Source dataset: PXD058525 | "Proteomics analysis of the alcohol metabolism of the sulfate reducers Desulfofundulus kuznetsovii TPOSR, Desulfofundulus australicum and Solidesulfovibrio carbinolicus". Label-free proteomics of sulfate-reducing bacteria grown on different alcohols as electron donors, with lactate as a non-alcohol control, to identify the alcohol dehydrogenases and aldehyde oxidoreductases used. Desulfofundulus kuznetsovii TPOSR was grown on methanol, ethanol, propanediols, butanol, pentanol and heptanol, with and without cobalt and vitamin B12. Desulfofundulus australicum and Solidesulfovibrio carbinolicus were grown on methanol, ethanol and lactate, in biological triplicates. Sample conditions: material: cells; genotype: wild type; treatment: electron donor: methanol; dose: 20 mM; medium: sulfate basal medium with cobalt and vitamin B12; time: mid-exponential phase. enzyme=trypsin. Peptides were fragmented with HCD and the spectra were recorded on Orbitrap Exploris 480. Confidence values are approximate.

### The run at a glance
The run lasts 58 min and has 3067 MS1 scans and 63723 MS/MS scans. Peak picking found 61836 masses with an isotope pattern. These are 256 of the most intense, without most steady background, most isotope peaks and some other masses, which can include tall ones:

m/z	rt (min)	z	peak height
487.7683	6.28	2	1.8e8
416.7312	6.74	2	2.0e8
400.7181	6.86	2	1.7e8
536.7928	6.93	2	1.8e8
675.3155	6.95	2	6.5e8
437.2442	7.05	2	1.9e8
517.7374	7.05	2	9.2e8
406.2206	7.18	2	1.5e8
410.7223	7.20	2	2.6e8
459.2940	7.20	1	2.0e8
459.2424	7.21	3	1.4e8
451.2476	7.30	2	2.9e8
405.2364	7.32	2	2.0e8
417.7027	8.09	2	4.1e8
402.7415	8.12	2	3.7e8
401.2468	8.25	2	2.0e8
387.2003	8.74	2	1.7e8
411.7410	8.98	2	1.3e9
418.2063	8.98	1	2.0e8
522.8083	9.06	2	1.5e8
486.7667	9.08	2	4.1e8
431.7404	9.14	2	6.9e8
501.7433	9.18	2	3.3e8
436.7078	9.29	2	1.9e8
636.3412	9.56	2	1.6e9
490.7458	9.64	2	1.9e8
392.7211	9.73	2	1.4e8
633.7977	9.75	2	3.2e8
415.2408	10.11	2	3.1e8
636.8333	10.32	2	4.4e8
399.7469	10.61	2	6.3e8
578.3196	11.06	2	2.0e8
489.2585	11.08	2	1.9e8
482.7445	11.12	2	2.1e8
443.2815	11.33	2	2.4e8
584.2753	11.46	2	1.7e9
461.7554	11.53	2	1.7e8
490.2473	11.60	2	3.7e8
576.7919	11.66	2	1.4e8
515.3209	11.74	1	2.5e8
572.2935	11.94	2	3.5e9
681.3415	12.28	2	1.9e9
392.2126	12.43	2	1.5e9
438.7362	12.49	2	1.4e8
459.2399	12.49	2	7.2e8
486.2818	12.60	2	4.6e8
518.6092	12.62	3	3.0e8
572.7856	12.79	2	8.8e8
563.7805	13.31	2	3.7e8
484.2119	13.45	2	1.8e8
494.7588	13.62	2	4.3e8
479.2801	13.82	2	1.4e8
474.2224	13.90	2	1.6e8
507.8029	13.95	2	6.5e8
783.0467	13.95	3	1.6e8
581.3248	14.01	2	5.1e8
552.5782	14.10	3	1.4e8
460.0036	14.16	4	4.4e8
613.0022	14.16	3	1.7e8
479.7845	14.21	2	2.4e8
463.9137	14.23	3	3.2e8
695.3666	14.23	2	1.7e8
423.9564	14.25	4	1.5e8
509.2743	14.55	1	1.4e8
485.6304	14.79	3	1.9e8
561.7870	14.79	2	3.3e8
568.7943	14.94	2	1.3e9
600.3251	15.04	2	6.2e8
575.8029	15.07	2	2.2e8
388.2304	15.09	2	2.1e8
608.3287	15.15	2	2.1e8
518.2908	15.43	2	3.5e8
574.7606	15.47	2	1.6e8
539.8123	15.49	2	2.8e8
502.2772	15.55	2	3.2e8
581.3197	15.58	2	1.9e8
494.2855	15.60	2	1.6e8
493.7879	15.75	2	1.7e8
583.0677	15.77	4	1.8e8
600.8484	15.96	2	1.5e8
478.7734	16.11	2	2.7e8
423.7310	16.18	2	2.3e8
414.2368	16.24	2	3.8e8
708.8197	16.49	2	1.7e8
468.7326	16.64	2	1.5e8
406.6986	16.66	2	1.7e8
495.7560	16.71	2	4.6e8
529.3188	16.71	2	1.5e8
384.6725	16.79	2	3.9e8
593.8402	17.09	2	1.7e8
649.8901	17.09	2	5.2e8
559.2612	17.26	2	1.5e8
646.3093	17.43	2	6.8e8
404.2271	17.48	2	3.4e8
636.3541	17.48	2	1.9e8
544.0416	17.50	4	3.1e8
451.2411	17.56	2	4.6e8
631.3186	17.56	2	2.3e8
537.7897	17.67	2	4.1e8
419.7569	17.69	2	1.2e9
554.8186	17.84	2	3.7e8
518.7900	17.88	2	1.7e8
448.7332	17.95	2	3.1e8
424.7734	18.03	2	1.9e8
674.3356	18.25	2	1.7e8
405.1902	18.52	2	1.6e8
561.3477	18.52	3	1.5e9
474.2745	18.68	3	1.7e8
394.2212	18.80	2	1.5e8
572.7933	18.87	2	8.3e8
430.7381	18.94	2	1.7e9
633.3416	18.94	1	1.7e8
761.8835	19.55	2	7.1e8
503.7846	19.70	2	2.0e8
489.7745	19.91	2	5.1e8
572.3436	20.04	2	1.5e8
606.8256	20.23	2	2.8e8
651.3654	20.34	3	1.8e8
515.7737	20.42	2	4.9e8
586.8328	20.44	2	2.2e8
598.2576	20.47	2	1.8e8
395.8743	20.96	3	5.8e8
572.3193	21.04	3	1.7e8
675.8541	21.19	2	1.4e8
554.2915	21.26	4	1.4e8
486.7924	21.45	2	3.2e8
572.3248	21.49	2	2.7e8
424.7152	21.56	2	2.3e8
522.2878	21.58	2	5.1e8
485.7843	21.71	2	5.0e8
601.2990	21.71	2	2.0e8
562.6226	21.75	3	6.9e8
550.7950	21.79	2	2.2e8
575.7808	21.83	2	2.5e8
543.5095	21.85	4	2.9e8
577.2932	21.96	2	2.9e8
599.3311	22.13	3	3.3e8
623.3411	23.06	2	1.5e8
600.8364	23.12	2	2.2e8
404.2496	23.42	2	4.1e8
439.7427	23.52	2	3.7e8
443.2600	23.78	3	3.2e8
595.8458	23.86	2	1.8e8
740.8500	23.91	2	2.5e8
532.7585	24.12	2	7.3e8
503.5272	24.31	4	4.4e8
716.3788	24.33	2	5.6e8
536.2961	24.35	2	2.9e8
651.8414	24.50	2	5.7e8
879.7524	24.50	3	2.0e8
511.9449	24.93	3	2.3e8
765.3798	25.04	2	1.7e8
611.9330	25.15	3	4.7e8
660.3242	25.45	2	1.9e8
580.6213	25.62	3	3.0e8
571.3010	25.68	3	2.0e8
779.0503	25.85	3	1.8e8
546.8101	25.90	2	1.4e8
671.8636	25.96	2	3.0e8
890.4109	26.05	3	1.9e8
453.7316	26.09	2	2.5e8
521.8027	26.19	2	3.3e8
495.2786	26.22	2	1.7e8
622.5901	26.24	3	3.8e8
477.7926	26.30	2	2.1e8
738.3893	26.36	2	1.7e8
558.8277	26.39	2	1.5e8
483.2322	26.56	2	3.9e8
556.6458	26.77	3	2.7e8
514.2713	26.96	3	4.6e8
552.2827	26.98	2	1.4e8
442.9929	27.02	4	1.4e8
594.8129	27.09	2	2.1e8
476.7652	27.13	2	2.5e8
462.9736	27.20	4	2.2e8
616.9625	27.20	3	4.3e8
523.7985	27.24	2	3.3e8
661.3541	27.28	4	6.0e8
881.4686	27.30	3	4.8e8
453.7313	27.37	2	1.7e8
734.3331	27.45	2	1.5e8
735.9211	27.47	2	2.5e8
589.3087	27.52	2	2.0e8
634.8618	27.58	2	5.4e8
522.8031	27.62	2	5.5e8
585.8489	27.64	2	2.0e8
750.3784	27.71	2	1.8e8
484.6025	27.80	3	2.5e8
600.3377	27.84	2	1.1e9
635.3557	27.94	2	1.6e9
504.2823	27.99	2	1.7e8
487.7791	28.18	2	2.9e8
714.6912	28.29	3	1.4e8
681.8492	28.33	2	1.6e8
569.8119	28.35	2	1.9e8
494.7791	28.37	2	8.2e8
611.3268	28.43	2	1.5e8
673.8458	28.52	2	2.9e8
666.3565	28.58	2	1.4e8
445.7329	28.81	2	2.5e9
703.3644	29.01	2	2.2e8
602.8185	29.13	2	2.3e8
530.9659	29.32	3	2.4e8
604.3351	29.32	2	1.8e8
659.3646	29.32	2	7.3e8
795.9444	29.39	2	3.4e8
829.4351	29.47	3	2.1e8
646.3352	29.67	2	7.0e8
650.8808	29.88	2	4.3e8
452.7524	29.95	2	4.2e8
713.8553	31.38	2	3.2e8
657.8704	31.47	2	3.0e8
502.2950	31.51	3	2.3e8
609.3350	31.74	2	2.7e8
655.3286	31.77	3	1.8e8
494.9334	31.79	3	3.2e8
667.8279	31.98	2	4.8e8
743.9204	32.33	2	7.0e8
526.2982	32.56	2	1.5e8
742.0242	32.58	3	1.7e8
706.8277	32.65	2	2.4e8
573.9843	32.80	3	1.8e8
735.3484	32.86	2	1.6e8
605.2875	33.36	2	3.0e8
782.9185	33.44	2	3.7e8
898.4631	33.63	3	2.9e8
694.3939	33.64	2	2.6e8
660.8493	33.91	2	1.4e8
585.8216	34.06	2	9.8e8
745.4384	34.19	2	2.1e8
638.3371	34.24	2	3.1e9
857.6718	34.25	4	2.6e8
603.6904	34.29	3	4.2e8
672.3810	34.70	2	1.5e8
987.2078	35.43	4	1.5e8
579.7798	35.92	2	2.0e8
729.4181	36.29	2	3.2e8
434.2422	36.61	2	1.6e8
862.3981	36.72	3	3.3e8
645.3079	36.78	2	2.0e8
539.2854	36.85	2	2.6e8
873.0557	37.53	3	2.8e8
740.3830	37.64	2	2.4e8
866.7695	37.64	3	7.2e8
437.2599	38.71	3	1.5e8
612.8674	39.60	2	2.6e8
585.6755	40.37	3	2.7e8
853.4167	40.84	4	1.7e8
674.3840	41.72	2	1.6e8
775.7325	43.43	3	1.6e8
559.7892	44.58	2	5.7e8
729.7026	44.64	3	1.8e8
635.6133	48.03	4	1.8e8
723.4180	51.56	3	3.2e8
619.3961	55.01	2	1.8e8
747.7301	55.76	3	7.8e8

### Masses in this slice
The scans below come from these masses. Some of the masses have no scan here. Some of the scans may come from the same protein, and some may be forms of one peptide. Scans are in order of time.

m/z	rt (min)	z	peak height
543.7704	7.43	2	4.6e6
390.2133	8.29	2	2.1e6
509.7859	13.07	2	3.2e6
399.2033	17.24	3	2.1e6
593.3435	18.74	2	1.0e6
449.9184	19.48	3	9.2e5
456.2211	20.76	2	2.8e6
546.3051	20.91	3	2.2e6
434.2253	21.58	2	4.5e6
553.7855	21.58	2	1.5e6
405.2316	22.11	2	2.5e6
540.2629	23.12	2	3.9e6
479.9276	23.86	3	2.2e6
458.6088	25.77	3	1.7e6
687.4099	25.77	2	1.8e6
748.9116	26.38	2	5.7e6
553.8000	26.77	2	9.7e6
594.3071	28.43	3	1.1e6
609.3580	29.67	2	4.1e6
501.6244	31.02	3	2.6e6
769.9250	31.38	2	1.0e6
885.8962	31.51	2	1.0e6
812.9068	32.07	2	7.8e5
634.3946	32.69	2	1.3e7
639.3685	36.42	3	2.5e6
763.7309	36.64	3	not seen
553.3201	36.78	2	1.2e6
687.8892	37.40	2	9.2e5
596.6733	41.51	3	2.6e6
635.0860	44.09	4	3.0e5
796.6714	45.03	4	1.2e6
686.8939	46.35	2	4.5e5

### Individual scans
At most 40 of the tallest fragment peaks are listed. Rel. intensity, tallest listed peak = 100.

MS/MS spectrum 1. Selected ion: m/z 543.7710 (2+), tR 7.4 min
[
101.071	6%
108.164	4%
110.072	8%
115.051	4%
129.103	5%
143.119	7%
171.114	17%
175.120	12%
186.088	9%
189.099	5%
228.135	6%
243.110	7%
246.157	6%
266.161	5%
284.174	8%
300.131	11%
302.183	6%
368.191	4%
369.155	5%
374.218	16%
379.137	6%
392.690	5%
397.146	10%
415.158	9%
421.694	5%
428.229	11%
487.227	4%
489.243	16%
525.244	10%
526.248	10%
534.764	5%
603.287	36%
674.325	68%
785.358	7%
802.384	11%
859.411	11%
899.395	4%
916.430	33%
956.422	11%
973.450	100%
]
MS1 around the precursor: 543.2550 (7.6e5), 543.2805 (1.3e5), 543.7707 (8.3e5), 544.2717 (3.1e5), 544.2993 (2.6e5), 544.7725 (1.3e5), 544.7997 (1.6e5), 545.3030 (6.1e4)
Peak labels:
y10 973.45
y6 674.33
y5 603.29
y9 916.43
b2 171.11
y4 489.24
y3 374.22
y1 175.12
y10-17 956.42
y8 859.41
int(GGGQ) 300.13
y7 802.38
int(GQ) 186.09
a2 143.12
int(GGQ) 243.11
y7-17 785.36
imm. Q 101.07
b3 228.14
y2 246.16
y7-18^2 392.69
y8-17^2 421.69
precursor-18^2 534.76
y9-17 899.40
int(GG) 115.05
y10^2 487.23
Interpretation: IGGGQANDQAR
Confidence: 0.99

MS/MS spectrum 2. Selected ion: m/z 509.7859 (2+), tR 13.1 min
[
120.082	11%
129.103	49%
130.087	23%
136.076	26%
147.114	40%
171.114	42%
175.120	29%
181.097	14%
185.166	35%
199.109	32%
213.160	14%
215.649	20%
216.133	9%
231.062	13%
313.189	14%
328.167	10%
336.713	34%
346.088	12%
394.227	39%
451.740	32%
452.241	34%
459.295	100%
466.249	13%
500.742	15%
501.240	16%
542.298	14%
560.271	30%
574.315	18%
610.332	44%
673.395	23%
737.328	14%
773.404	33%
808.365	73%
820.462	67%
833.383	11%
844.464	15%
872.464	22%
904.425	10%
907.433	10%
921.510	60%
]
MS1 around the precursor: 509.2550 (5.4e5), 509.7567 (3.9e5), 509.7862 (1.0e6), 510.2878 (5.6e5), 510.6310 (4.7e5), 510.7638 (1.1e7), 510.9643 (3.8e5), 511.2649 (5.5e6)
Peak labels:
y4 459.30
y1-18 129.10
y1 147.11
b5 560.27
y1-17 130.09
y6 673.40
b8 872.46
y5 574.32
a8 844.46
int(ALQ) 313.19
b3-18 328.17
Interpretation: TIMVDALQK
Confidence: 0.60

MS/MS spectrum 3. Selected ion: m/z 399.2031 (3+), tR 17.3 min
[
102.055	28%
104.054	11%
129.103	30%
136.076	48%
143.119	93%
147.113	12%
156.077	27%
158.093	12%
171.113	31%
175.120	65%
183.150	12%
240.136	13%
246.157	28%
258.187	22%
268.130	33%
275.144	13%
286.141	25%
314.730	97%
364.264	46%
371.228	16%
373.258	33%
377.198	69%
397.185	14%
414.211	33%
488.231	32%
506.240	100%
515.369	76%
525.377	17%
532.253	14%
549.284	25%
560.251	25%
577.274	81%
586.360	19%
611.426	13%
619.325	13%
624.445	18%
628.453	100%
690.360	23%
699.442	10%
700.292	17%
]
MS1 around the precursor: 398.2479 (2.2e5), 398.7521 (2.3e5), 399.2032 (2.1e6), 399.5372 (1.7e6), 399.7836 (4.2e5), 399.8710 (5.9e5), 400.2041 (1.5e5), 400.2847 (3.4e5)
Peak labels:
y4 506.24
b4 577.27
y3 377.20
y1 175.12
imm. Y 136.08
b3 414.21
y4-18 488.23
imm. E 102.06
y2 246.16
b4-17 560.25
b5 690.36
b3-17 397.19
y5 619.33
y1-17 158.09
imm. M 104.05
Interpretation: QREYLEMAR
Confidence: 0.99

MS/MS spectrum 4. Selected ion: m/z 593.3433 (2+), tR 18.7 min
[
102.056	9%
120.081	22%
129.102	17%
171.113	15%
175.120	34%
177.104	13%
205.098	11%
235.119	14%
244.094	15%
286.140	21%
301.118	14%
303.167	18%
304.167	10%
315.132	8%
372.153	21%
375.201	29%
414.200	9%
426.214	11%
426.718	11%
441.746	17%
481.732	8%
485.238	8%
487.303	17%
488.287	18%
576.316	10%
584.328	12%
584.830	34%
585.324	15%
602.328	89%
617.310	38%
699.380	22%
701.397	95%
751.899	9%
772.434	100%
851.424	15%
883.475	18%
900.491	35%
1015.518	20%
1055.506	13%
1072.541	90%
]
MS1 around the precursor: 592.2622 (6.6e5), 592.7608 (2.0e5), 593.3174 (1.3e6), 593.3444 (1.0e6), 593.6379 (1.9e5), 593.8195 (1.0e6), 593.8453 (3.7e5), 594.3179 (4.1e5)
Peak labels:
y6 602.33
y1 175.12
precursor-17^2 584.83
b7 699.38
y5 487.30
int(AGD) 244.09
precursor-18^2 584.33
Interpretation: RVSLAGDLAAGR
Confidence: 0.90
Probable co-eluting peptide: IGDQAVNIAER (2+, m/z 593.32): b2 171.11, b3 286.14, y3 375.20, b4 414.20, b5 485.24, y6 701.40, y7 772.43, y8 900.49, y9 1015.52, y10 1072.54

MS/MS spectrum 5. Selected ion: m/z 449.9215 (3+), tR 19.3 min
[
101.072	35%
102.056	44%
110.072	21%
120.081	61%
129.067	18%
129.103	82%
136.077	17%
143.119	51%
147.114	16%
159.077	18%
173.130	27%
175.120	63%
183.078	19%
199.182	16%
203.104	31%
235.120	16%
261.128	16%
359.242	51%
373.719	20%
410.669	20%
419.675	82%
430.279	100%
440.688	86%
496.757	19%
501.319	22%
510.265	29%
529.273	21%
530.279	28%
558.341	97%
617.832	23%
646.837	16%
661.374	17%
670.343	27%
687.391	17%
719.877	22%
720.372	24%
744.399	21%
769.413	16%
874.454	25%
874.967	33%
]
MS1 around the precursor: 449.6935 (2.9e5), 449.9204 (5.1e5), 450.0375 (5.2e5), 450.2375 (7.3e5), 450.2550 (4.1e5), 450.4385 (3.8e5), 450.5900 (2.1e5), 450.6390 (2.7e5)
Peak labels:
y4 430.28
y6 558.34
y1 175.12
imm. F 120.08
y3 359.24
imm. E 102.06
y7-17 670.34
y9-17 874.45
y13^2 617.83
y5 501.32
y8 744.40
y7 687.39
b7 661.37
Interpretation: IKGTGFGEGAAALR
Confidence: 0.99

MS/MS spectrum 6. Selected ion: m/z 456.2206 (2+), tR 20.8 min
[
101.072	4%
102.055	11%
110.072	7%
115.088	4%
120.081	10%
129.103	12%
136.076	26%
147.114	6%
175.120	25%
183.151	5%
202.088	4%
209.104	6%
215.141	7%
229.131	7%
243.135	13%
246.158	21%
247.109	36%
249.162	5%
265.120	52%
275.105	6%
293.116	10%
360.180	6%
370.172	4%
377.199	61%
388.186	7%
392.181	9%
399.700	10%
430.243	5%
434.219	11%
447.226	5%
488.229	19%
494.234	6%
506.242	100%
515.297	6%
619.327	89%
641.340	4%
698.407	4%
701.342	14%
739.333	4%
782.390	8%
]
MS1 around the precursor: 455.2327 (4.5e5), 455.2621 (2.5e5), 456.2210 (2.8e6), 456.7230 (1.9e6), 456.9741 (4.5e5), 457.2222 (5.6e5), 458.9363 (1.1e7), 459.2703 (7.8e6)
Against scan 3, this peptide measures about 284.16 Da lighter. Recurring here: that scan's y1, y2, y3, y4 and y5. Moved by the same mass: scan 3's b4 to 293.12 (b2 here).
Peak labels:
y4 506.24
y5 619.33
y3 377.20
a2 265.12
imm. Y 136.08
y1 175.12
y2 246.16
y4-18 488.23
int(LE) 243.14
a1 102.06
b2 293.12
y6 782.39
b3-18 388.19
y2-17 229.13
int(LE-28) 215.14
b2-18 275.11
Interpretation: EYLEMAR
Confidence: 0.99

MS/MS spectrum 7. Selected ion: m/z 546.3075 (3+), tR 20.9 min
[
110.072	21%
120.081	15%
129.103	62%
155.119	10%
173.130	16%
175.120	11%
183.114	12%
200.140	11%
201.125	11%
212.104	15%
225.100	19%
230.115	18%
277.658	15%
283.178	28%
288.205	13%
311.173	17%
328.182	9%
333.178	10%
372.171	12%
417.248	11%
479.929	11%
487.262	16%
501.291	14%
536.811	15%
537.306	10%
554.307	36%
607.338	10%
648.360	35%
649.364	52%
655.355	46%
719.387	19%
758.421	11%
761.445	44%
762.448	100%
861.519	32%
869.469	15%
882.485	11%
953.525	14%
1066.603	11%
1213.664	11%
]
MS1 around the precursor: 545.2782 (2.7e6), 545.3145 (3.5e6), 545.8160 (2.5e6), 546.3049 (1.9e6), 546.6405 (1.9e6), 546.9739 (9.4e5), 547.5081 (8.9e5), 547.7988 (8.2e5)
Peak labels:
y5 655.36
y4 554.31
imm. H 110.07
y12^2 719.39
y4^2 277.66
b8 869.47
imm. F 120.08
y8 953.53
y2 288.21
int(SHF) 372.17
b2-17 183.11
y12^3 479.93
y10 1213.66
b2 200.14
y3 417.25
y7 882.49
y9 1066.60
y1 175.12
y10^2 607.34
y5^2 328.18
Interpretation: AKSHFLANITHEIR
Confidence: 0.99
Probable co-eluting peptide: AGTVITTLGEK (2+, m/z 545.32): b3 230.12, y3 333.18, y6 648.36, y7 761.45

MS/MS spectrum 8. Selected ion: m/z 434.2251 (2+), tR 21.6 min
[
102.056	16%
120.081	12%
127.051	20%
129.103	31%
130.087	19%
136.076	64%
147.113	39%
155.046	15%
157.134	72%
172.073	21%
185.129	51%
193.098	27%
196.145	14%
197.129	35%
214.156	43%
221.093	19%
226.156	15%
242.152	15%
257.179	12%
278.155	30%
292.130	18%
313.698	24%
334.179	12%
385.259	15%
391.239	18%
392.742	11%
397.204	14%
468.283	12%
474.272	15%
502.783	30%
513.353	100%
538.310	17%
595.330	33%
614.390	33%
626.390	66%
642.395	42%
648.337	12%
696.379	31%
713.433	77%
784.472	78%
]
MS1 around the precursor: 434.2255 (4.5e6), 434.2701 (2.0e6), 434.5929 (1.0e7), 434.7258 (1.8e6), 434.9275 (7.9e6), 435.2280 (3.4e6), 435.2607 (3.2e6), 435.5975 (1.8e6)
Peak labels:
y1 147.11
y5 595.33
y1-18 129.10
y6 696.38
y2 278.16
b2 172.07
y1-17 130.09
y3 391.24
y4 538.31
b2-17 155.05
y7-17^2 397.20
imm. F 120.08
Interpretation: GNTGFLMK
Confidence: 0.99
Probable co-eluting peptide: LALGYAAEPIRK (3+, m/z 434.59): b2 185.13, y4 513.35, y5 642.40, y6 713.43, y7 784.47

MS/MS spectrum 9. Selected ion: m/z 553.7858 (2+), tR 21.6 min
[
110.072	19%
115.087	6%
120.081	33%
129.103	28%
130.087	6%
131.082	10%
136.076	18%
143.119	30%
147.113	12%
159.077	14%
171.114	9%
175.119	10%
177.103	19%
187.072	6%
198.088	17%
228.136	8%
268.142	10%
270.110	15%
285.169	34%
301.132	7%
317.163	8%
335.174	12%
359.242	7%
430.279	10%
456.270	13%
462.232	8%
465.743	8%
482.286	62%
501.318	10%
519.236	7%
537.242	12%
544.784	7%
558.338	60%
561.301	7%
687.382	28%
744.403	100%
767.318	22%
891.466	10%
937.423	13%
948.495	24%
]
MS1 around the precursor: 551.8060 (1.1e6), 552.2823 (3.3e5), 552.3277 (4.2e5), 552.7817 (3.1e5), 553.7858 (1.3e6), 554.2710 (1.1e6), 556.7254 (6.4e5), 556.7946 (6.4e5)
Relative to scan 5, this peptide measures about 241.19 Da lighter. The peaks in common include that scan's y1, y3, y4, y5, y6, y7 and y8.
Peak labels:
y8 744.40
y6 558.34
imm. F 120.08
y7 687.38
y10 948.50
b3-18 198.09
b2 159.08
y5 501.32
y4 430.28
y9 891.47
y1 175.12
a2 131.08
y10-18^2 465.74
y3 359.24
precursor-18^2 544.78
int(GE) 187.07
Interpretation: GTGFGEGAAALR
Confidence: 0.99

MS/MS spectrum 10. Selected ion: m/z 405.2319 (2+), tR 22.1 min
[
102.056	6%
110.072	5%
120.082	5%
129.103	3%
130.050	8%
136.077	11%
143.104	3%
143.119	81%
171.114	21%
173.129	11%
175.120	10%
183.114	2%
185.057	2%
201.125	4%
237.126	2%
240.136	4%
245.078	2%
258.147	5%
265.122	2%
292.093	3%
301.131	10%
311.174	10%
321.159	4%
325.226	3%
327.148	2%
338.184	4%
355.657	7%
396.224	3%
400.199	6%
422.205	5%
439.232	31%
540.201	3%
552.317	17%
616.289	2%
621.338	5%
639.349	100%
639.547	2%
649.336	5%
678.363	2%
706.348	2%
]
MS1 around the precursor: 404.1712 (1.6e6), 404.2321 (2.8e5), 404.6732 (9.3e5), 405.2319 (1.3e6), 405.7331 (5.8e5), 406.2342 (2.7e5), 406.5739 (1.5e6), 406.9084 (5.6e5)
Peak labels:
y5 639.35
a2 143.12
y3 439.23
b2 171.11
y4 552.32
int(LS-28) 173.13
imm. Y 136.08
y1 175.12
y5-18^2 311.17
b3 258.15
y5-18 621.34
y3-17 422.21
b3-18 240.14
y2-17 321.16
y2 338.18
int(LS) 201.13
precursor-18^2 396.22
int(LS-18) 183.11
Interpretation: GLSLTYR
Confidence: 0.99

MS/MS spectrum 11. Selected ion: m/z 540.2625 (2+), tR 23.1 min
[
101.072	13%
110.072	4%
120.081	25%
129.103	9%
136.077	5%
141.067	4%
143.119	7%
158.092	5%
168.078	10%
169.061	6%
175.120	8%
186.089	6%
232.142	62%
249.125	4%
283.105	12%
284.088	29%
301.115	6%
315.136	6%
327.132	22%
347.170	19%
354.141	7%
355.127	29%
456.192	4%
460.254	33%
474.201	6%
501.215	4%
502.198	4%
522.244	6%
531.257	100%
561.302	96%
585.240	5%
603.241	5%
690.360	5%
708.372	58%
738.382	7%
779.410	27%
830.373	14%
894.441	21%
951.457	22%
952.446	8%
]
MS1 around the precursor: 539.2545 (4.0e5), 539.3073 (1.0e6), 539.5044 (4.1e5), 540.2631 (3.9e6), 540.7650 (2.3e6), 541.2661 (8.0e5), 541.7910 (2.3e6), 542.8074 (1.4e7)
Peak labels:
precursor-18^2 531.26
y5 561.30
y2 232.14
y6 708.37
y4 460.25
b3-17 284.09
b4-17 355.13
y7 779.41
imm. F 120.08
y9 951.46
y8 894.44
y3 347.17
b8-18 830.37
a1 101.07
b3-18 283.11
b2-18 168.08
y1 175.12
b4-18 354.14
b2-17 169.06
b2 186.09
b3 301.12
b6-17 603.24
y6-18 690.36
a2 158.09
int(FT) 249.13
b5-17 502.20
b5-18 501.22
Interpretation: QGDAFTLDGR
Confidence: 0.99

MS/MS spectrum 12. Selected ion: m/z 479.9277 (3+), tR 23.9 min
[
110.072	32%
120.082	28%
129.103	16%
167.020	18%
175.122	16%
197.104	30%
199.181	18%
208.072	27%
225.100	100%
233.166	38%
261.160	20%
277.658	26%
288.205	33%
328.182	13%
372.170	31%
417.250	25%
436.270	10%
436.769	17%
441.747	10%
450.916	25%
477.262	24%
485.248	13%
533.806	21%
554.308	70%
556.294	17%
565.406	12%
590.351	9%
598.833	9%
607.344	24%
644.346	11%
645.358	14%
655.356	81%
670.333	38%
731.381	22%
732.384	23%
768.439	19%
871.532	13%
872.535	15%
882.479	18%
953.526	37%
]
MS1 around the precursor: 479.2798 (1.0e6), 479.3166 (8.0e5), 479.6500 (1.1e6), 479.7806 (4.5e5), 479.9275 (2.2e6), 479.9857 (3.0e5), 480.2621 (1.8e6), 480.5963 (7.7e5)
Compared with scan 7, the neutral mass is about 199.14 Da lighter. Shared peaks include that scan's y3, y4, y4^2, y5, y5^2, y7, y8 and y10^2. Shifted by that mass: scan 7's b8 to 670.33 (b6 here).
Peak labels:
b2 225.10
y5 655.36
y4 554.31
b6 670.33
int(FL-28) 233.17
y8 953.53
y2 288.21
imm. H 110.07
b3 372.17
a2 197.10
imm. F 120.08
y4^2 277.66
y3 417.25
y11^3 450.92
y10^2 607.34
y8^2 477.26
y9^2 533.81
int(FL) 261.16
y6 768.44
y7 882.48
b5 556.29
y1 175.12
b4 485.25
y5^2 328.18
y7^2 441.75
y10-17^2 598.83
Interpretation: SHFLANITHEIR
Confidence: 0.99

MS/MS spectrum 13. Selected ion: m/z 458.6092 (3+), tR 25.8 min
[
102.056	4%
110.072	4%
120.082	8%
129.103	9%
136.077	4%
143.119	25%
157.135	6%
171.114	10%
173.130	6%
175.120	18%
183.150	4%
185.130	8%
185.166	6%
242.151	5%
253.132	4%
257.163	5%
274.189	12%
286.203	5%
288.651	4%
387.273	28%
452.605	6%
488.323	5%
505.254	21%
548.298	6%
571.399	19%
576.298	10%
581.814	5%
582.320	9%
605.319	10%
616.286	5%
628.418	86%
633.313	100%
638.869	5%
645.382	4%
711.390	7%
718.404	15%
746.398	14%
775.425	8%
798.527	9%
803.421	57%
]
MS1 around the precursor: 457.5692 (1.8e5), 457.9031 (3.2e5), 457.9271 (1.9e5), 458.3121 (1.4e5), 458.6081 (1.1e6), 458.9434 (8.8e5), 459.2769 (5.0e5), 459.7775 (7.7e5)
Peak labels:
b6 633.31
y6 628.42
b8 803.42
y3 387.27
int(GL-28) 143.12
b4 505.25
y5 571.40
y1 175.12
a7 718.40
b7 746.40
y2 274.19
b5 576.30
a6 605.32
int(GL) 171.11
y8 798.53
a8 775.43
int(LA) 185.13
precursor-18^3 452.61
int(LA-28) 157.14
a5 548.30
int(AGL) 242.15
y2-17 257.16
b6-17 616.29
y5^2 286.20
b4^2 253.13
b5^2 288.65
imm. Y 136.08
Interpretation: RYQGAGLGLAIVR
Confidence: 0.99

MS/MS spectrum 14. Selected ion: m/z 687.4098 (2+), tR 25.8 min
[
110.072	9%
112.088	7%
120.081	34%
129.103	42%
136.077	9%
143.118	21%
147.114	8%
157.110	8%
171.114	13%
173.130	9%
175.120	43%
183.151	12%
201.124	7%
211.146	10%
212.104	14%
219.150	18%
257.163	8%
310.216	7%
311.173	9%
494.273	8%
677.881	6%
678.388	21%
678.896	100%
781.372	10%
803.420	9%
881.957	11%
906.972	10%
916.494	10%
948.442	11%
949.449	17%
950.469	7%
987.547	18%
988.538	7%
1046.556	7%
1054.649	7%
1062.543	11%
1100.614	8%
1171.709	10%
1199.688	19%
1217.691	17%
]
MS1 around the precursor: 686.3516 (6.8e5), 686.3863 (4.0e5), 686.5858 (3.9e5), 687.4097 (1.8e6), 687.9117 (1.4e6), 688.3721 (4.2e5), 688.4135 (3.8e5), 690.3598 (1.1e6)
Peak labels:
precursor-17^2 678.90
y1 175.12
int(GL-28) 143.12
precursor-18^2 678.39
b12 1199.69
b10 987.55
y12 1217.69
int(GL) 171.11
b9 916.49
b8 803.42
imm. Y 136.08
b11 1100.61
y2-17 257.16
y1-18 157.11
b10^2 494.27
y11 1054.65
imm. R-17 112.09
Interpretation: RYQGAGLGLAIVR
Confidence: 0.99

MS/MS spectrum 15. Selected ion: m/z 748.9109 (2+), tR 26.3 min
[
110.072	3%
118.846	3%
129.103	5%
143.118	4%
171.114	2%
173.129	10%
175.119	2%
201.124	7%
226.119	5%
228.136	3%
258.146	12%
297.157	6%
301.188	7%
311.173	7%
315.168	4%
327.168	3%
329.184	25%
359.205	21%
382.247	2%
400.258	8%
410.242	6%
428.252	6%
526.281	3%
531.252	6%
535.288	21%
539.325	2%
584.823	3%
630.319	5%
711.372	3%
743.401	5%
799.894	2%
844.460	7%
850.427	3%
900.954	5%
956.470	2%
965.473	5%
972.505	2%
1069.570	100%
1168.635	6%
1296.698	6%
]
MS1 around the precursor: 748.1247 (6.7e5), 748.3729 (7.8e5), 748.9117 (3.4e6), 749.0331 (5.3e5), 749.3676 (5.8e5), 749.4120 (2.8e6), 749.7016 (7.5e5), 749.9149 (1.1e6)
Peak labels:
y10 1069.57
b4 329.18
y3 359.21
y10^2 535.29
b3 258.15
a2 173.13
a5 400.26
y8 844.46
b2 201.12
b4-18 311.17
a4 301.19
b5 428.25
y5 531.25
y13 1296.70
y11 1168.64
b5-18 410.24
y6 630.32
int(PQ) 226.12
y7 743.40
int(IG-28) 143.12
y11^2 584.82
y10-18^2 526.28
int(GAV) 228.14
int(PQT) 327.17
int(IG) 171.11
y1 175.12
y9 972.51
int(PQTLV) 539.33
Interpretation: SIGAVPQTLVGDPSR
Confidence: 0.99

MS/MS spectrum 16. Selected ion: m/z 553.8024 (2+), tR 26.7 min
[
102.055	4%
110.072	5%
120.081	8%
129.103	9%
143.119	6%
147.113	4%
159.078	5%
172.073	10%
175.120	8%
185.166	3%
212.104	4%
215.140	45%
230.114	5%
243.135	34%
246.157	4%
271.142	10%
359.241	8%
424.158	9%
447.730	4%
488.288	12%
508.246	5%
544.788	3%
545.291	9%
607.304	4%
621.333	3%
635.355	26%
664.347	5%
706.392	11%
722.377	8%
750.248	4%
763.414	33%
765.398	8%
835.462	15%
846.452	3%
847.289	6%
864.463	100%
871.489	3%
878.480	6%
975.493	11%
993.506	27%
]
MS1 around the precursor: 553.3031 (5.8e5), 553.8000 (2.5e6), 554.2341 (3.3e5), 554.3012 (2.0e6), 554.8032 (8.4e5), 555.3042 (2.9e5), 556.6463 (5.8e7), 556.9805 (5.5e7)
Peak labels:
y8 864.46
a2 215.14
b2 243.14
y7 763.41
y9 993.51
y5 635.36
y4 488.29
y9-18 975.49
y6 706.39
precursor-17^2 545.29
y1 175.12
y3 359.24
imm. F 120.08
int(TG) 159.08
int(TGA) 230.11
int(TGA-18) 212.10
y2 246.16
imm. E 102.06
y8-18 846.45
precursor-18^2 544.79
Interpretation: IETGAFELAR
Confidence: 0.99
Probable co-eluting peptide: NGVLTITMEK (2+, m/z 553.30): y1 147.11, b2 172.07, b3 271.14, y4 508.25, y5 621.33, y6 722.38, y7 835.46

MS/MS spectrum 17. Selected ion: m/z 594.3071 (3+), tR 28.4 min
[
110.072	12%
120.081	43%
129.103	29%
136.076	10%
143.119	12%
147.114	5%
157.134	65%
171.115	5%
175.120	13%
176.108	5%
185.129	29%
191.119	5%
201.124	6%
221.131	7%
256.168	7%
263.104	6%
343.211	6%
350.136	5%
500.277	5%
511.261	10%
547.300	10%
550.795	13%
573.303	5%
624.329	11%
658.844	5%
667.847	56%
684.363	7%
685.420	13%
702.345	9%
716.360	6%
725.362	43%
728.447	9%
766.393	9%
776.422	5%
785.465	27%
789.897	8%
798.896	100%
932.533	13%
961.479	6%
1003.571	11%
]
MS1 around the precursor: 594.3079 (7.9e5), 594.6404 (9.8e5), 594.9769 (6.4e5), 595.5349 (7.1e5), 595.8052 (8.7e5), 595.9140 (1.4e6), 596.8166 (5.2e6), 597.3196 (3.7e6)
Peak labels:
y14^2 798.90
a2 157.13
y12^2 667.85
imm. F 120.08
y13^2 725.36
b2 185.13
y1 175.12
y6 685.42
y10^2 550.80
y11^2 624.33
y14-18^2 789.90
y13-18^2 716.36
int(FD) 263.10
y6^2 343.21
int(FDS) 350.14
y12-18^2 658.84
y9^2 500.28
Interpretation: AIFDSFTQADVSPARR
Confidence: 0.99
Probable co-eluting peptide: IAAFGGAIVVNR (2+, m/z 594.35): b3 256.17, y7 728.45, y8 785.47, y9 932.53, y10 1003.57

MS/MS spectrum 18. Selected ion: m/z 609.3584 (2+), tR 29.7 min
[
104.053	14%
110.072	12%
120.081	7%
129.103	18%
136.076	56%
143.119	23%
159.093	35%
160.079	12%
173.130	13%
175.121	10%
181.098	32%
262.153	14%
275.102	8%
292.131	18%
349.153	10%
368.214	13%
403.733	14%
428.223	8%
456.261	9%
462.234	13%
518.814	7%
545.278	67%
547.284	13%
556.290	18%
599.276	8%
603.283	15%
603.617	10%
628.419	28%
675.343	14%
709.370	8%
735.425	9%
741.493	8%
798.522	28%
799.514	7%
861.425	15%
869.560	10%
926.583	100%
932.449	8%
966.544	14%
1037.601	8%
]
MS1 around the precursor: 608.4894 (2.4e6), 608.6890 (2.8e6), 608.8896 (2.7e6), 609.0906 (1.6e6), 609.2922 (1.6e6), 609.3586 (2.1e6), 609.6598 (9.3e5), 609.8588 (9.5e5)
Against scan 13, the neutral mass is about 156.10 Da lighter. Shared peaks include scan 13's y1, y6 and y8. Shifted by that mass: scan 13's b4 to 349.15 (b3 here).
Peak labels:
y10 926.58
imm. Y 136.08
y8 798.52
y6 628.42
b2 292.13
b3 349.15
y1 175.12
y9 869.56
b2-17 275.10
Interpretation: YQGAGLGLAIVR
Confidence: 0.99

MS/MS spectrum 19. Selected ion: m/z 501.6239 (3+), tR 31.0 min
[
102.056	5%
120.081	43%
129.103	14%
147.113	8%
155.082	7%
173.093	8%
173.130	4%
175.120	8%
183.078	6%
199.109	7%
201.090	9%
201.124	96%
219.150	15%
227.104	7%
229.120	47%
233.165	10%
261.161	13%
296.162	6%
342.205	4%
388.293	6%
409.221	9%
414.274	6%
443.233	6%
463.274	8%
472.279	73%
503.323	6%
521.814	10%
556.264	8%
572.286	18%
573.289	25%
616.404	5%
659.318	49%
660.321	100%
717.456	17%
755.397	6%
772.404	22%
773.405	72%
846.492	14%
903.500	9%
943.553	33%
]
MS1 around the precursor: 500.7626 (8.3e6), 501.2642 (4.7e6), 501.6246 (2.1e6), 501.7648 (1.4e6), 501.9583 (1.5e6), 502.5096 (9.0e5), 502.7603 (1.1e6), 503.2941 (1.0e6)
Peak labels:
y8^2 472.28
imm. F 120.08
y8 943.55
y6 717.46
y1-18 129.10
y7 846.49
y9^2 521.81
b2 201.09
int(PETLD) 556.26
y8-18^2 463.27
a2 173.09
y1 147.11
y3 388.29
b4-18 443.23
b3-18 296.16
y4 503.32
b2-18 183.08
y5 616.40
a1 102.06
Interpretation: EALFVPETLDLKK
Confidence: 0.99
Probable co-eluting peptide: DLLSYAYR (2+, m/z 500.76): y1 175.12, b2 229.12, b3 342.21, y3 409.22, y4 572.29, y5 659.32, y6 772.40

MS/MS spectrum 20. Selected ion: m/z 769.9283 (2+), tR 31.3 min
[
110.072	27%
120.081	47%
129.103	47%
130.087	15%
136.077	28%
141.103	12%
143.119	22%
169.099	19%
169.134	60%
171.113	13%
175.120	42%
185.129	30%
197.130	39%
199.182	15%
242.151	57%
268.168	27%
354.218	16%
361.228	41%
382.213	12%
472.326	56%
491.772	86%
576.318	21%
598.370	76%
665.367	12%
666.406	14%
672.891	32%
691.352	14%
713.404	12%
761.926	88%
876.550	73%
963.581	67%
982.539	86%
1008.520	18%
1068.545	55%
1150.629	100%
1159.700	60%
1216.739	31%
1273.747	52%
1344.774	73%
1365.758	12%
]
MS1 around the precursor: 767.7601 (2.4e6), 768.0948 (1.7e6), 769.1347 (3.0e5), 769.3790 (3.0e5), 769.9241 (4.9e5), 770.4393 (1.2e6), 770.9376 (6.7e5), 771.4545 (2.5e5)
Peak labels:
y12 1150.63
y10^2 491.77
y10 982.54
y6 598.37
b3 242.15
imm. F 120.08
y1 175.12
b2 185.13
y7 713.40
Interpretation: IAGFPAPTADPAALAR
Confidence: 0.90

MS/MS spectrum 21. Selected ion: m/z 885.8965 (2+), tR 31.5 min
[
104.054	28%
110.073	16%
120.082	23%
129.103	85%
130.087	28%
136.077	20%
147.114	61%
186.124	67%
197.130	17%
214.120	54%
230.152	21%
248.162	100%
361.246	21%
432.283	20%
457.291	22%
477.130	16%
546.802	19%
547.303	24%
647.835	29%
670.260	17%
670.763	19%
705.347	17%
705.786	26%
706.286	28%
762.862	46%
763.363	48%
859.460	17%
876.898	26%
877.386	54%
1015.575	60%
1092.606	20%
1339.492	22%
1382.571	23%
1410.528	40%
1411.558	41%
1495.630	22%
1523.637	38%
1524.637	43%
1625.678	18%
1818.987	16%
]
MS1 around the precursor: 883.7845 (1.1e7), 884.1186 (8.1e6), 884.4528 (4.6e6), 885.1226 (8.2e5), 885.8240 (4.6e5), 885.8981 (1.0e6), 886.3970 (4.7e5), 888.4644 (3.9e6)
Peak labels:
y2 248.16
y1-18 129.10
y1 147.11
precursor-17^2 877.39
y13^2+i 763.36
y13^2 762.86
b13+i 1524.64
b12 1410.53
b13 1523.64
y11^2 647.84
b12^2+i 706.29
imm. M 104.05
y1-17 130.09
b12^2 705.79
precursor-18^2 876.90
y9^2+i 547.30
imm. F 120.08
a13 1495.63
b11 1339.49
y2-18 230.15
y3 361.25
y4 432.28
y9 1092.61
b11^2+i 670.76
y9^2 546.80
b11^2 670.26
y12^2 705.35
b4 477.13
Interpretation: MDDDSDGRFWNALTK
Confidence: 0.99

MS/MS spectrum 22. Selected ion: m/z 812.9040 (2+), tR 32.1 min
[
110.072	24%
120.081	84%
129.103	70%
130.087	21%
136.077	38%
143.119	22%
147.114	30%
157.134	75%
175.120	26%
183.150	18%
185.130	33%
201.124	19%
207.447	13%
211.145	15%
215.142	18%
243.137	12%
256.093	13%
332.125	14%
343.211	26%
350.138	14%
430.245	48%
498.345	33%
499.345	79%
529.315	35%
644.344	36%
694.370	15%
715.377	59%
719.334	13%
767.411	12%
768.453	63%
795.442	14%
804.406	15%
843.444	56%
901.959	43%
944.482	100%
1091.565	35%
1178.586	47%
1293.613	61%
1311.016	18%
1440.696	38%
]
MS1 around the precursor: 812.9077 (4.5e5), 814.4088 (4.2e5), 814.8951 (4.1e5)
Relative to scan 17, this peptide measures about 156.11 Da lighter. The peaks in common include that scan's b2 and y1. Moved by the same mass: scan 17's y6 to 529.32 (y5 here).
Peak labels:
y9 944.48
imm. F 120.08
a2 157.13
y12 1293.61
y7 715.38
y8 843.44
y4 430.25
y11 1178.59
y13 1440.70
y6 644.34
y10 1091.57
y5 529.32
b2 185.13
y1 175.12
y3 343.21
precursor-17^2 804.41
int(FDS-18) 332.13
int(FDS) 350.14
Interpretation: AIFDSFTQADVSPAR
Confidence: 0.99

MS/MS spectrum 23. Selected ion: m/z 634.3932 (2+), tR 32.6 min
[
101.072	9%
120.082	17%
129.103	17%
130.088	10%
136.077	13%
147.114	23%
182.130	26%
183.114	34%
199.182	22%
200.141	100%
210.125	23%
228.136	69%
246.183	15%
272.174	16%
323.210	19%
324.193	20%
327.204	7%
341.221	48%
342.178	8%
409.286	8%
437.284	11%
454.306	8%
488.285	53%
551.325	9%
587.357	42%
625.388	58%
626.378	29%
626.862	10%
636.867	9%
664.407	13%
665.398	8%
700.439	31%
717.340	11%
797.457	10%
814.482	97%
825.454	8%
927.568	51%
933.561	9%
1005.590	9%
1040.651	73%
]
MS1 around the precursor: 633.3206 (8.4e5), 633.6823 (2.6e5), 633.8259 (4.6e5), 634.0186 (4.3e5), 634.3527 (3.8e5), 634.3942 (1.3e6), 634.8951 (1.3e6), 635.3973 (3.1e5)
Peak labels:
a2 200.14
y8 814.48
y10 1040.65
b2 228.14
precursor-18^2 625.39
y5 488.29
y9 927.57
b3 341.22
y6 587.36
y7 700.44
b2-18 210.13
y1 147.11
b3-17 324.19
b3-18 323.21
y1-18 129.10
y2 246.18
b6-17 664.41
y8-17 797.46
y1-17 130.09
a1 101.07
b9-18 933.56
b5-17 551.33
b4 454.31
int(VGNA) 342.18
int(NLV) 327.20
Interpretation: QVLINLVGNAVK
Confidence: 0.99

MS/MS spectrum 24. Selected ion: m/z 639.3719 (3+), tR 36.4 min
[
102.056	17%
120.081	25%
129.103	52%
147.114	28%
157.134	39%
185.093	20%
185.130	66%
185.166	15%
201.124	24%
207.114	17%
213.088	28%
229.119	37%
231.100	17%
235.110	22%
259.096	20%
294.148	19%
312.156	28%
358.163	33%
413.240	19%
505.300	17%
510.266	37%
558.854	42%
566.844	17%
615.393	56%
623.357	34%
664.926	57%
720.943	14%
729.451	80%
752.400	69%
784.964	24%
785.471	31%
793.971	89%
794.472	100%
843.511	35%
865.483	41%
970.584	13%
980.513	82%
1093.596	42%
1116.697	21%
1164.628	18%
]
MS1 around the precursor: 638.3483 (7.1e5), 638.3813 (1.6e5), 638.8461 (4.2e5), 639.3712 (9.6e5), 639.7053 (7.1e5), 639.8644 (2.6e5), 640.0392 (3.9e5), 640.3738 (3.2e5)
Peak labels:
y14^2+i 794.47
y14^2 793.97
y13^2 729.45
y12^2 664.93
y11^2 615.39
y1-18 129.10
y10^2 558.85
y15^2 843.51
int(VEE) 358.16
y14-17^2 785.47
b3-18 312.16
y1 147.11
b2-18 213.09
imm. F 120.08
y14-18^2 784.96
y10 1116.70
b2 231.10
a1 102.06
y13-17^2 720.94
Interpretation: ETVEEVISVFRPLAAKK
Confidence: 0.90
Probable co-eluting peptide: LALDLEIATYR (2+, m/z 639.37): b2 185.13, b4 413.24, y5 623.36, y6 752.40, y7 865.48, y8 980.51, y9 1093.60, y10 1164.63

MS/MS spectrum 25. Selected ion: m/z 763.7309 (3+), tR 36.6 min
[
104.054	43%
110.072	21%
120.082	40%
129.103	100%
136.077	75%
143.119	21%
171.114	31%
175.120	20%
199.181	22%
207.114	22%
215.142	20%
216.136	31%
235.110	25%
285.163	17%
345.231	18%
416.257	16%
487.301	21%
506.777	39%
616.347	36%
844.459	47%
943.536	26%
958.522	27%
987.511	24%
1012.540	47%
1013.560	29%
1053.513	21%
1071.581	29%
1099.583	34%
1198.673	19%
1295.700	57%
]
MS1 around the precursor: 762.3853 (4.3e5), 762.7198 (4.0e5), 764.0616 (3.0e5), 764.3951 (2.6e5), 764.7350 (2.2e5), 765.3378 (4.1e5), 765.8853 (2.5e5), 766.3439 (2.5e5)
Peak labels:
imm. Y 136.08
y13 1295.70
y8 844.46
y10 1012.54
imm. M 104.05
y10^2 506.78
y6 616.35
y11 1099.58
int(SK) 216.14
int(LG) 171.11
y18^2 958.52
int(LG-28) 143.12
y5 487.30
y1 175.12
y3 345.23
y4 416.26
Interpretation: AGMNEYLSKPVSPADLEAALGR
Confidence: 0.90

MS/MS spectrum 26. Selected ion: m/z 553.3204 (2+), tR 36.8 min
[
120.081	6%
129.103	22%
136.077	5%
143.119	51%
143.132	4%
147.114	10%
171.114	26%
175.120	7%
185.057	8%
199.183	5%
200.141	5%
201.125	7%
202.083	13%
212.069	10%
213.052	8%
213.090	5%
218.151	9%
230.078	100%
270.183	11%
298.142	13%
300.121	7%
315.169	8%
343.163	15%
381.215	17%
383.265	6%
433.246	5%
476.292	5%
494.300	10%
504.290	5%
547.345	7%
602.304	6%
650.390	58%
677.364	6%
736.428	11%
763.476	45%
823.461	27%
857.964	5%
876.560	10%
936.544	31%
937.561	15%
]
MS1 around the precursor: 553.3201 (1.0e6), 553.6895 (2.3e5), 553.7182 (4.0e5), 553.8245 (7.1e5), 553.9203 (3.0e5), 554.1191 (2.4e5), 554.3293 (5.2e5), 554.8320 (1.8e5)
Peak labels:
b2 230.08
y6 650.39
int(LG-28) 143.12
y7 763.48
int(LG) 171.11
y1-18 129.10
y3 381.22
b3 343.16
a2 202.08
int(LGV) 270.18
y4 494.30
y8 876.56
b2-18 212.07
y1 147.11
y2 218.15
b2-17 213.05
a3 315.17
y2-17 201.13
int(ILGV) 383.27
imm. Y 136.08
y2-18 200.14
int(GVLY) 433.25
y4-18 476.29
Interpretation: DNILGVLYAK
Confidence: 0.99

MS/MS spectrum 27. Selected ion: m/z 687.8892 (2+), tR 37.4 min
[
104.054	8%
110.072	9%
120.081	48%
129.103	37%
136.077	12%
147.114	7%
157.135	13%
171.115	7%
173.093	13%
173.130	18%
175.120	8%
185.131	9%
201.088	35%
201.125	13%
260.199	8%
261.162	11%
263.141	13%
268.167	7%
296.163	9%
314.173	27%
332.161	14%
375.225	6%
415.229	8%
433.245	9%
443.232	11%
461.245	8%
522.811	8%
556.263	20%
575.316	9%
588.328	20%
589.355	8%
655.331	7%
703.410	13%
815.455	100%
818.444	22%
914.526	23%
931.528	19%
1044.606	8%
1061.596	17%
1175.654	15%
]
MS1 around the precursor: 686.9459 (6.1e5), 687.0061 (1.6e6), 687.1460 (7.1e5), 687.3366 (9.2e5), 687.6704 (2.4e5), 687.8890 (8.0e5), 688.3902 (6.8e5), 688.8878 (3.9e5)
Against scan 19, this peptide measures about 128.09 Da lighter. Shared peaks include scan 19's b2 and y1. Shifted by that mass: scan 19's y8 to 815.46 (y7 here).
Peak labels:
y7 815.46
imm. F 120.08
y1-18 129.10
b2 201.09
b3 314.17
y8 914.53
int(PETLD) 556.26
y9 1061.60
a2 173.09
int(AL-28) 157.14
int(LF) 261.16
b4-18 443.23
a4 433.25
b3-18 296.16
int(AL) 185.13
y5 589.36
y2 260.20
b4 461.25
y1 147.11
y3 375.23
Interpretation: EALFVPETLDLK
Confidence: 0.90

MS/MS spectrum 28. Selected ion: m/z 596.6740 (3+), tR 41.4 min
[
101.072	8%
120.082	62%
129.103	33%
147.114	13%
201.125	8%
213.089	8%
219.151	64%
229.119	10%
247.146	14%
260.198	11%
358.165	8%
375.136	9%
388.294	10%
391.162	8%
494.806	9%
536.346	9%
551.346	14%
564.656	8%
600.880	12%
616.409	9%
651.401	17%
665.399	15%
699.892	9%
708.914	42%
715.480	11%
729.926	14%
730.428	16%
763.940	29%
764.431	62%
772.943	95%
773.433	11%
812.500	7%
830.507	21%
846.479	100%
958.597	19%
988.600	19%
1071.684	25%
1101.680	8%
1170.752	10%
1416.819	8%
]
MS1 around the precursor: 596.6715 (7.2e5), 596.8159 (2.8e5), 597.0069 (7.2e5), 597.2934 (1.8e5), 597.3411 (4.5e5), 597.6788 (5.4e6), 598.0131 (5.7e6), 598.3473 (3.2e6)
Relative to scan 24, the neutral mass is about 128.09 Da lighter. The peaks in common include scan 24's y1. Shifted by that mass, divided by the ion's charge: that scan's y10 to 988.60 (y9 here), y10^2 to 494.81 (y9^2 here), y11^2 to 551.35 (y10^2 here), y12^2 to 600.88 (y11^2 here), y13^2 to 665.40 (y12^2 here).
Peak labels:
imm. F 120.08
y1-18 129.10
y9 988.60
y13^2+i 730.43
y12^2 665.40
y13^2 729.93
y10^2 551.35
y1 147.11
y11^2 600.88
y9^2 494.81
y2-17 201.13
b2-18 213.09
y10 1101.68
int(VEE) 358.17
Interpretation: ETVEEVISVFRPLAAK
Confidence: 0.90

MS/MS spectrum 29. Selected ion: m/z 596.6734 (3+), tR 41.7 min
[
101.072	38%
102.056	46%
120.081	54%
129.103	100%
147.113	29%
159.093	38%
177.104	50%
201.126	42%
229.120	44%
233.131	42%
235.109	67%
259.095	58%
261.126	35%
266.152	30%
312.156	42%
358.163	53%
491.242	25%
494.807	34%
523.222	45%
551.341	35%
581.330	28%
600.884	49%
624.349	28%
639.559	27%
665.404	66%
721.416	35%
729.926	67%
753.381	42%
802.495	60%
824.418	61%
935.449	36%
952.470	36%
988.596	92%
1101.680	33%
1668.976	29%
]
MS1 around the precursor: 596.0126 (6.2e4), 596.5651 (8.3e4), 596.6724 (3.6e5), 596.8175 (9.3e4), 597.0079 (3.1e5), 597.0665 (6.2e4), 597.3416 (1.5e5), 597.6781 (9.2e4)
Same precursor as scan 28 and at about the same time. Shared peaks include scan 28's y1, y9, y9^2, y10, y10^2, y11^2, y12^2 and y13^2.
Peak labels:
y1-18 129.10
y9 988.60
y13^2 729.93
y12^2 665.40
y7 802.50
int(EE) 259.10
imm. F 120.08
int(VEE) 358.16
y11^2 600.88
a1 102.06
int(VE) 229.12
b3-18 312.16
y2-17 201.13
y10^2 551.34
y13-17^2 721.42
y9^2 494.81
y10 1101.68
y1 147.11
Interpretation: ETVEEVISVFRPLAAK
Confidence: 0.90

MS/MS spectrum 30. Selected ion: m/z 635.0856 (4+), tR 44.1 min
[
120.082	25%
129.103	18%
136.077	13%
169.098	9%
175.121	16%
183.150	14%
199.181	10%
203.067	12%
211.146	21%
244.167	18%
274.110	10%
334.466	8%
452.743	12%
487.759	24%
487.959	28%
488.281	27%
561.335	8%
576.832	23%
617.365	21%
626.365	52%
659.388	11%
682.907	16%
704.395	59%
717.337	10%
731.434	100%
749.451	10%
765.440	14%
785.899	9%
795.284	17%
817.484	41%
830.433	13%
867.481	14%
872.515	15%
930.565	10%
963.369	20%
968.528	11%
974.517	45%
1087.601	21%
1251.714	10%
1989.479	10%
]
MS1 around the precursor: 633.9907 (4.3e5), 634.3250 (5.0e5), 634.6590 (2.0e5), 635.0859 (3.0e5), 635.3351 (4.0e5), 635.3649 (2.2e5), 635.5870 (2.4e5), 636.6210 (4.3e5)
Peak labels:
y14^2 731.43
y12^2 626.37
y14^3 487.96
imm. F 120.08
y11^2 576.83
y12-18^2 617.37
int(IP) 211.15
b10 963.37
b8 795.28
y1 175.12
y13^2 682.91
int(IP-28) 183.15
y8 867.48
b2 203.07
y6 659.39
y9 968.53
y12 1251.71
int(PA) 169.10
Interpretation: SDASGDFDPAIPIVALTAHALKGDR
Confidence: 0.90

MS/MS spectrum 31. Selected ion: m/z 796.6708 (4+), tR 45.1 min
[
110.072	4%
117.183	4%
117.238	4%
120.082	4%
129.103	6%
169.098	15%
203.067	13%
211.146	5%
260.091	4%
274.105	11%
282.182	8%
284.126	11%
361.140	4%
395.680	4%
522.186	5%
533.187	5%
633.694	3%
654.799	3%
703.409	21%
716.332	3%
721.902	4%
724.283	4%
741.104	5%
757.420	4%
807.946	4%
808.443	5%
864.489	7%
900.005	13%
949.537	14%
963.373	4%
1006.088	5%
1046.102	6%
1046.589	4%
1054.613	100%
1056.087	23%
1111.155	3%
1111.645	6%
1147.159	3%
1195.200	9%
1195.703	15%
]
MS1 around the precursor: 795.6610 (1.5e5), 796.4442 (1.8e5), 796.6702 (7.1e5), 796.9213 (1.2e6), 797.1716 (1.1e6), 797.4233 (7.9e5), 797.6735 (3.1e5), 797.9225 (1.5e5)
Compared with scan 30, the neutral mass is about 646.34 Da heavier. The peaks in common include scan 30's b2 and b10. Shifted by that mass, divided by the ion's charge: that scan's y11^2 to 900.01 (y16^2 here), y12^2 to 949.54 (y17^2 here), y13^2 to 1006.09 (y18^2 here), y14^2 to 1054.61 (y19^2 here), y14^3 to 703.41 (y19^3 here).
Peak labels:
y19^2 1054.61
y19^3 703.41
y22^2+i 1195.70
int(PA) 169.10
y17^2 949.54
b2 203.07
y16^2 900.01
int(DPA) 284.13
b3 274.11
y22^2 1195.20
int(PAI) 282.18
y15^2 864.49
y19-17^2 1046.10
y20^3 741.10
b6 533.19
y14^2+i 808.44
int(IP) 211.15
y18^2 1006.09
imm. F 120.08
b4 361.14
int(SGD) 260.09
imm. H 110.07
y14^2 807.95
b10 963.37
y12^2 721.90
y13^2 757.42
y20^2 1111.16
Interpretation: SDASGDFDPAIPIVALTAHALKGDRETFLR
Confidence: 0.90

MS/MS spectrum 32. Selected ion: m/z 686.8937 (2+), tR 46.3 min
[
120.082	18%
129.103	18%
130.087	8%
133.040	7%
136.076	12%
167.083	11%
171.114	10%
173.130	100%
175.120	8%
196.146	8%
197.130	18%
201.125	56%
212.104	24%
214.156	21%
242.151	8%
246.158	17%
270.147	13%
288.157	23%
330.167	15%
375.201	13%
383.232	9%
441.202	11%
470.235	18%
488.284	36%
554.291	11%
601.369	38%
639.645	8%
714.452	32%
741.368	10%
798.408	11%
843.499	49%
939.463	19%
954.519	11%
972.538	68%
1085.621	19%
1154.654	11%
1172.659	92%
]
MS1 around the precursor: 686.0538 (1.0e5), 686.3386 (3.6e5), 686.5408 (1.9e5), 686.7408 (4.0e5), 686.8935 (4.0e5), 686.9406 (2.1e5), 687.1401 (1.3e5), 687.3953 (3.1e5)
Peak labels:
a2 173.13
y10 1172.66
y8 972.54
b2 201.13
y7 843.50
y5 601.37
y4 488.28
y6 714.45
b3 288.16
y9 1085.62
y2 246.16
int(SLE) 330.17
y3 375.20
b3-18 270.15
y10-18 1154.65
y8-18 954.52
b4-18 383.23
y1 175.12
Interpretation: SISLEELILEAR
Confidence: 0.99

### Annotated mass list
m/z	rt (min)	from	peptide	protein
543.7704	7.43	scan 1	IGGGQANDQAR	Sensory/regulatory protein RpfC (A0A4P6HRE3)
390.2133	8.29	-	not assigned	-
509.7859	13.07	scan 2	TIMVDALQK (uncertain)	Indolepyruvate ferredoxin oxidoreductase beta subunit (A0A1M4YN17), if the peptide is right
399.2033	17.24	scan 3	QREYLEMAR	Sensory/regulatory protein RpfC (A0A4P6HRE3)
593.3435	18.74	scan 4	RVSLAGDLAAGR	DUF1800 domain-containing protein (A0A4P6HMS5)
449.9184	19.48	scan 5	IKGTGFGEGAAALR	DUF1800 domain-containing protein (A0A4P6HMS5)
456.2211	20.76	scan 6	EYLEMAR	Sensory/regulatory protein RpfC (A0A4P6HRE3)
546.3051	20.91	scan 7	AKSHFLANITHEIR	Sensory/regulatory protein RpfC (A0A4P6HRE3)
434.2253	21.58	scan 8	GNTGFLMK	Sensory/regulatory protein RpfC (A0A4P6HRE3)
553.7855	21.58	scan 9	GTGFGEGAAALR	DUF1800 domain-containing protein (A0A4P6HMS5)
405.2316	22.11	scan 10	GLSLTYR	Sensory/regulatory protein RpfC (A0A4P6HRE3)
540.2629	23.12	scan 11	QGDAFTLDGR	Magnesium/cobalt efflux protein (A0A4P6HL95)
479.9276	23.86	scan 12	SHFLANITHEIR	Sensory/regulatory protein RpfC (A0A4P6HRE3)
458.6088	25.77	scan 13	RYQGAGLGLAIVR	Sensory/regulatory protein RpfC (A0A4P6HRE3)
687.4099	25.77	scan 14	RYQGAGLGLAIVR	Sensory/regulatory protein RpfC (A0A4P6HRE3)
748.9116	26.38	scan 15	SIGAVPQTLVGDPSR	Sensory/regulatory protein RpfC (A0A4P6HRE3)
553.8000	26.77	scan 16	IETGAFELAR	Sensory/regulatory protein RpfC (A0A4P6HRE3)
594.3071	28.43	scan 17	AIFDSFTQADVSPARR	Sensory/regulatory protein RpfC (A0A4P6HRE3)
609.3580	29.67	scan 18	YQGAGLGLAIVR	Sensory/regulatory protein RpfC (A0A4P6HRE3)
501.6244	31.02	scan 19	EALFVPETLDLKK	Magnesium/cobalt efflux protein (A0A4P6HL95)
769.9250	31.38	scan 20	IAGFPAPTADPAALAR	DUF1800 domain-containing protein (A0A4P6HMS5)
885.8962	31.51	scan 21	MDDDSDGRFWNALTK	Magnesium/cobalt efflux protein (A0A4P6HL95)
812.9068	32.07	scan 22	AIFDSFTQADVSPAR	Sensory/regulatory protein RpfC (A0A4P6HRE3)
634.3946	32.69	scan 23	QVLINLVGNAVK	Sensory/regulatory protein RpfC (A0A4P6HRE3)
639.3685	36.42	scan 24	ETVEEVISVFRPLAAKK	Sensory/regulatory protein RpfC (A0A4P6HRE3)
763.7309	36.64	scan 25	AGMNEYLSKPVSPADLEAALGR	Sensory/regulatory protein RpfC (A0A4P6HRE3)
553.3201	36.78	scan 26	DNILGVLYAK	Magnesium/cobalt efflux protein (A0A4P6HL95)
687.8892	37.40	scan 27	EALFVPETLDLK	Magnesium/cobalt efflux protein (A0A4P6HL95)
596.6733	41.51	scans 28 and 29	ETVEEVISVFRPLAAK	Sensory/regulatory protein RpfC (A0A4P6HRE3)
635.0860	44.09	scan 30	SDASGDFDPAIPIVALTAHALKGDR	Sensory/regulatory protein RpfC (A0A4P6HRE3)
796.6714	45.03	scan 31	SDASGDFDPAIPIVALTAHALKGDRETFLR	Sensory/regulatory protein RpfC (A0A4P6HRE3)
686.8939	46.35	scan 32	SISLEELILEAR	Magnesium/cobalt efflux protein (A0A4P6HL95)

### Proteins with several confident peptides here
- Scans 1, 3, 6, 7, 8, 10, 12, 13, 14, 15, 16, 17, 18, 22, 23, 24, 25, 28, 29, 30 and 31: 19 peptides of Sensory/regulatory protein RpfC (C3Y92_11755, A0A4P6HRE3, Solidesulfovibrio carbinolicus). These scans cover residues 118-131, 153-161, 180-189, 196-234, 237-248, 262-272, 291-318, 437-488 and 522-529 of its 620 residues.
- Scans 4, 5, 9 and 20: 4 peptides of DUF1800 domain-containing protein (C3Y92_15365, A0A4P6HMS5, Solidesulfovibrio carbinolicus). These scans cover residues 297-310 and 436-463 of its 494 residues.
- Scans 11, 19, 21, 26, 27 and 32: 6 peptides of Magnesium/cobalt efflux protein (C3Y92_12040, A0A4P6HL95, Solidesulfovibrio carbinolicus). These scans cover residues 1-15, 21-32, 98-107, 129-141 and 241-250 of its 272 residues.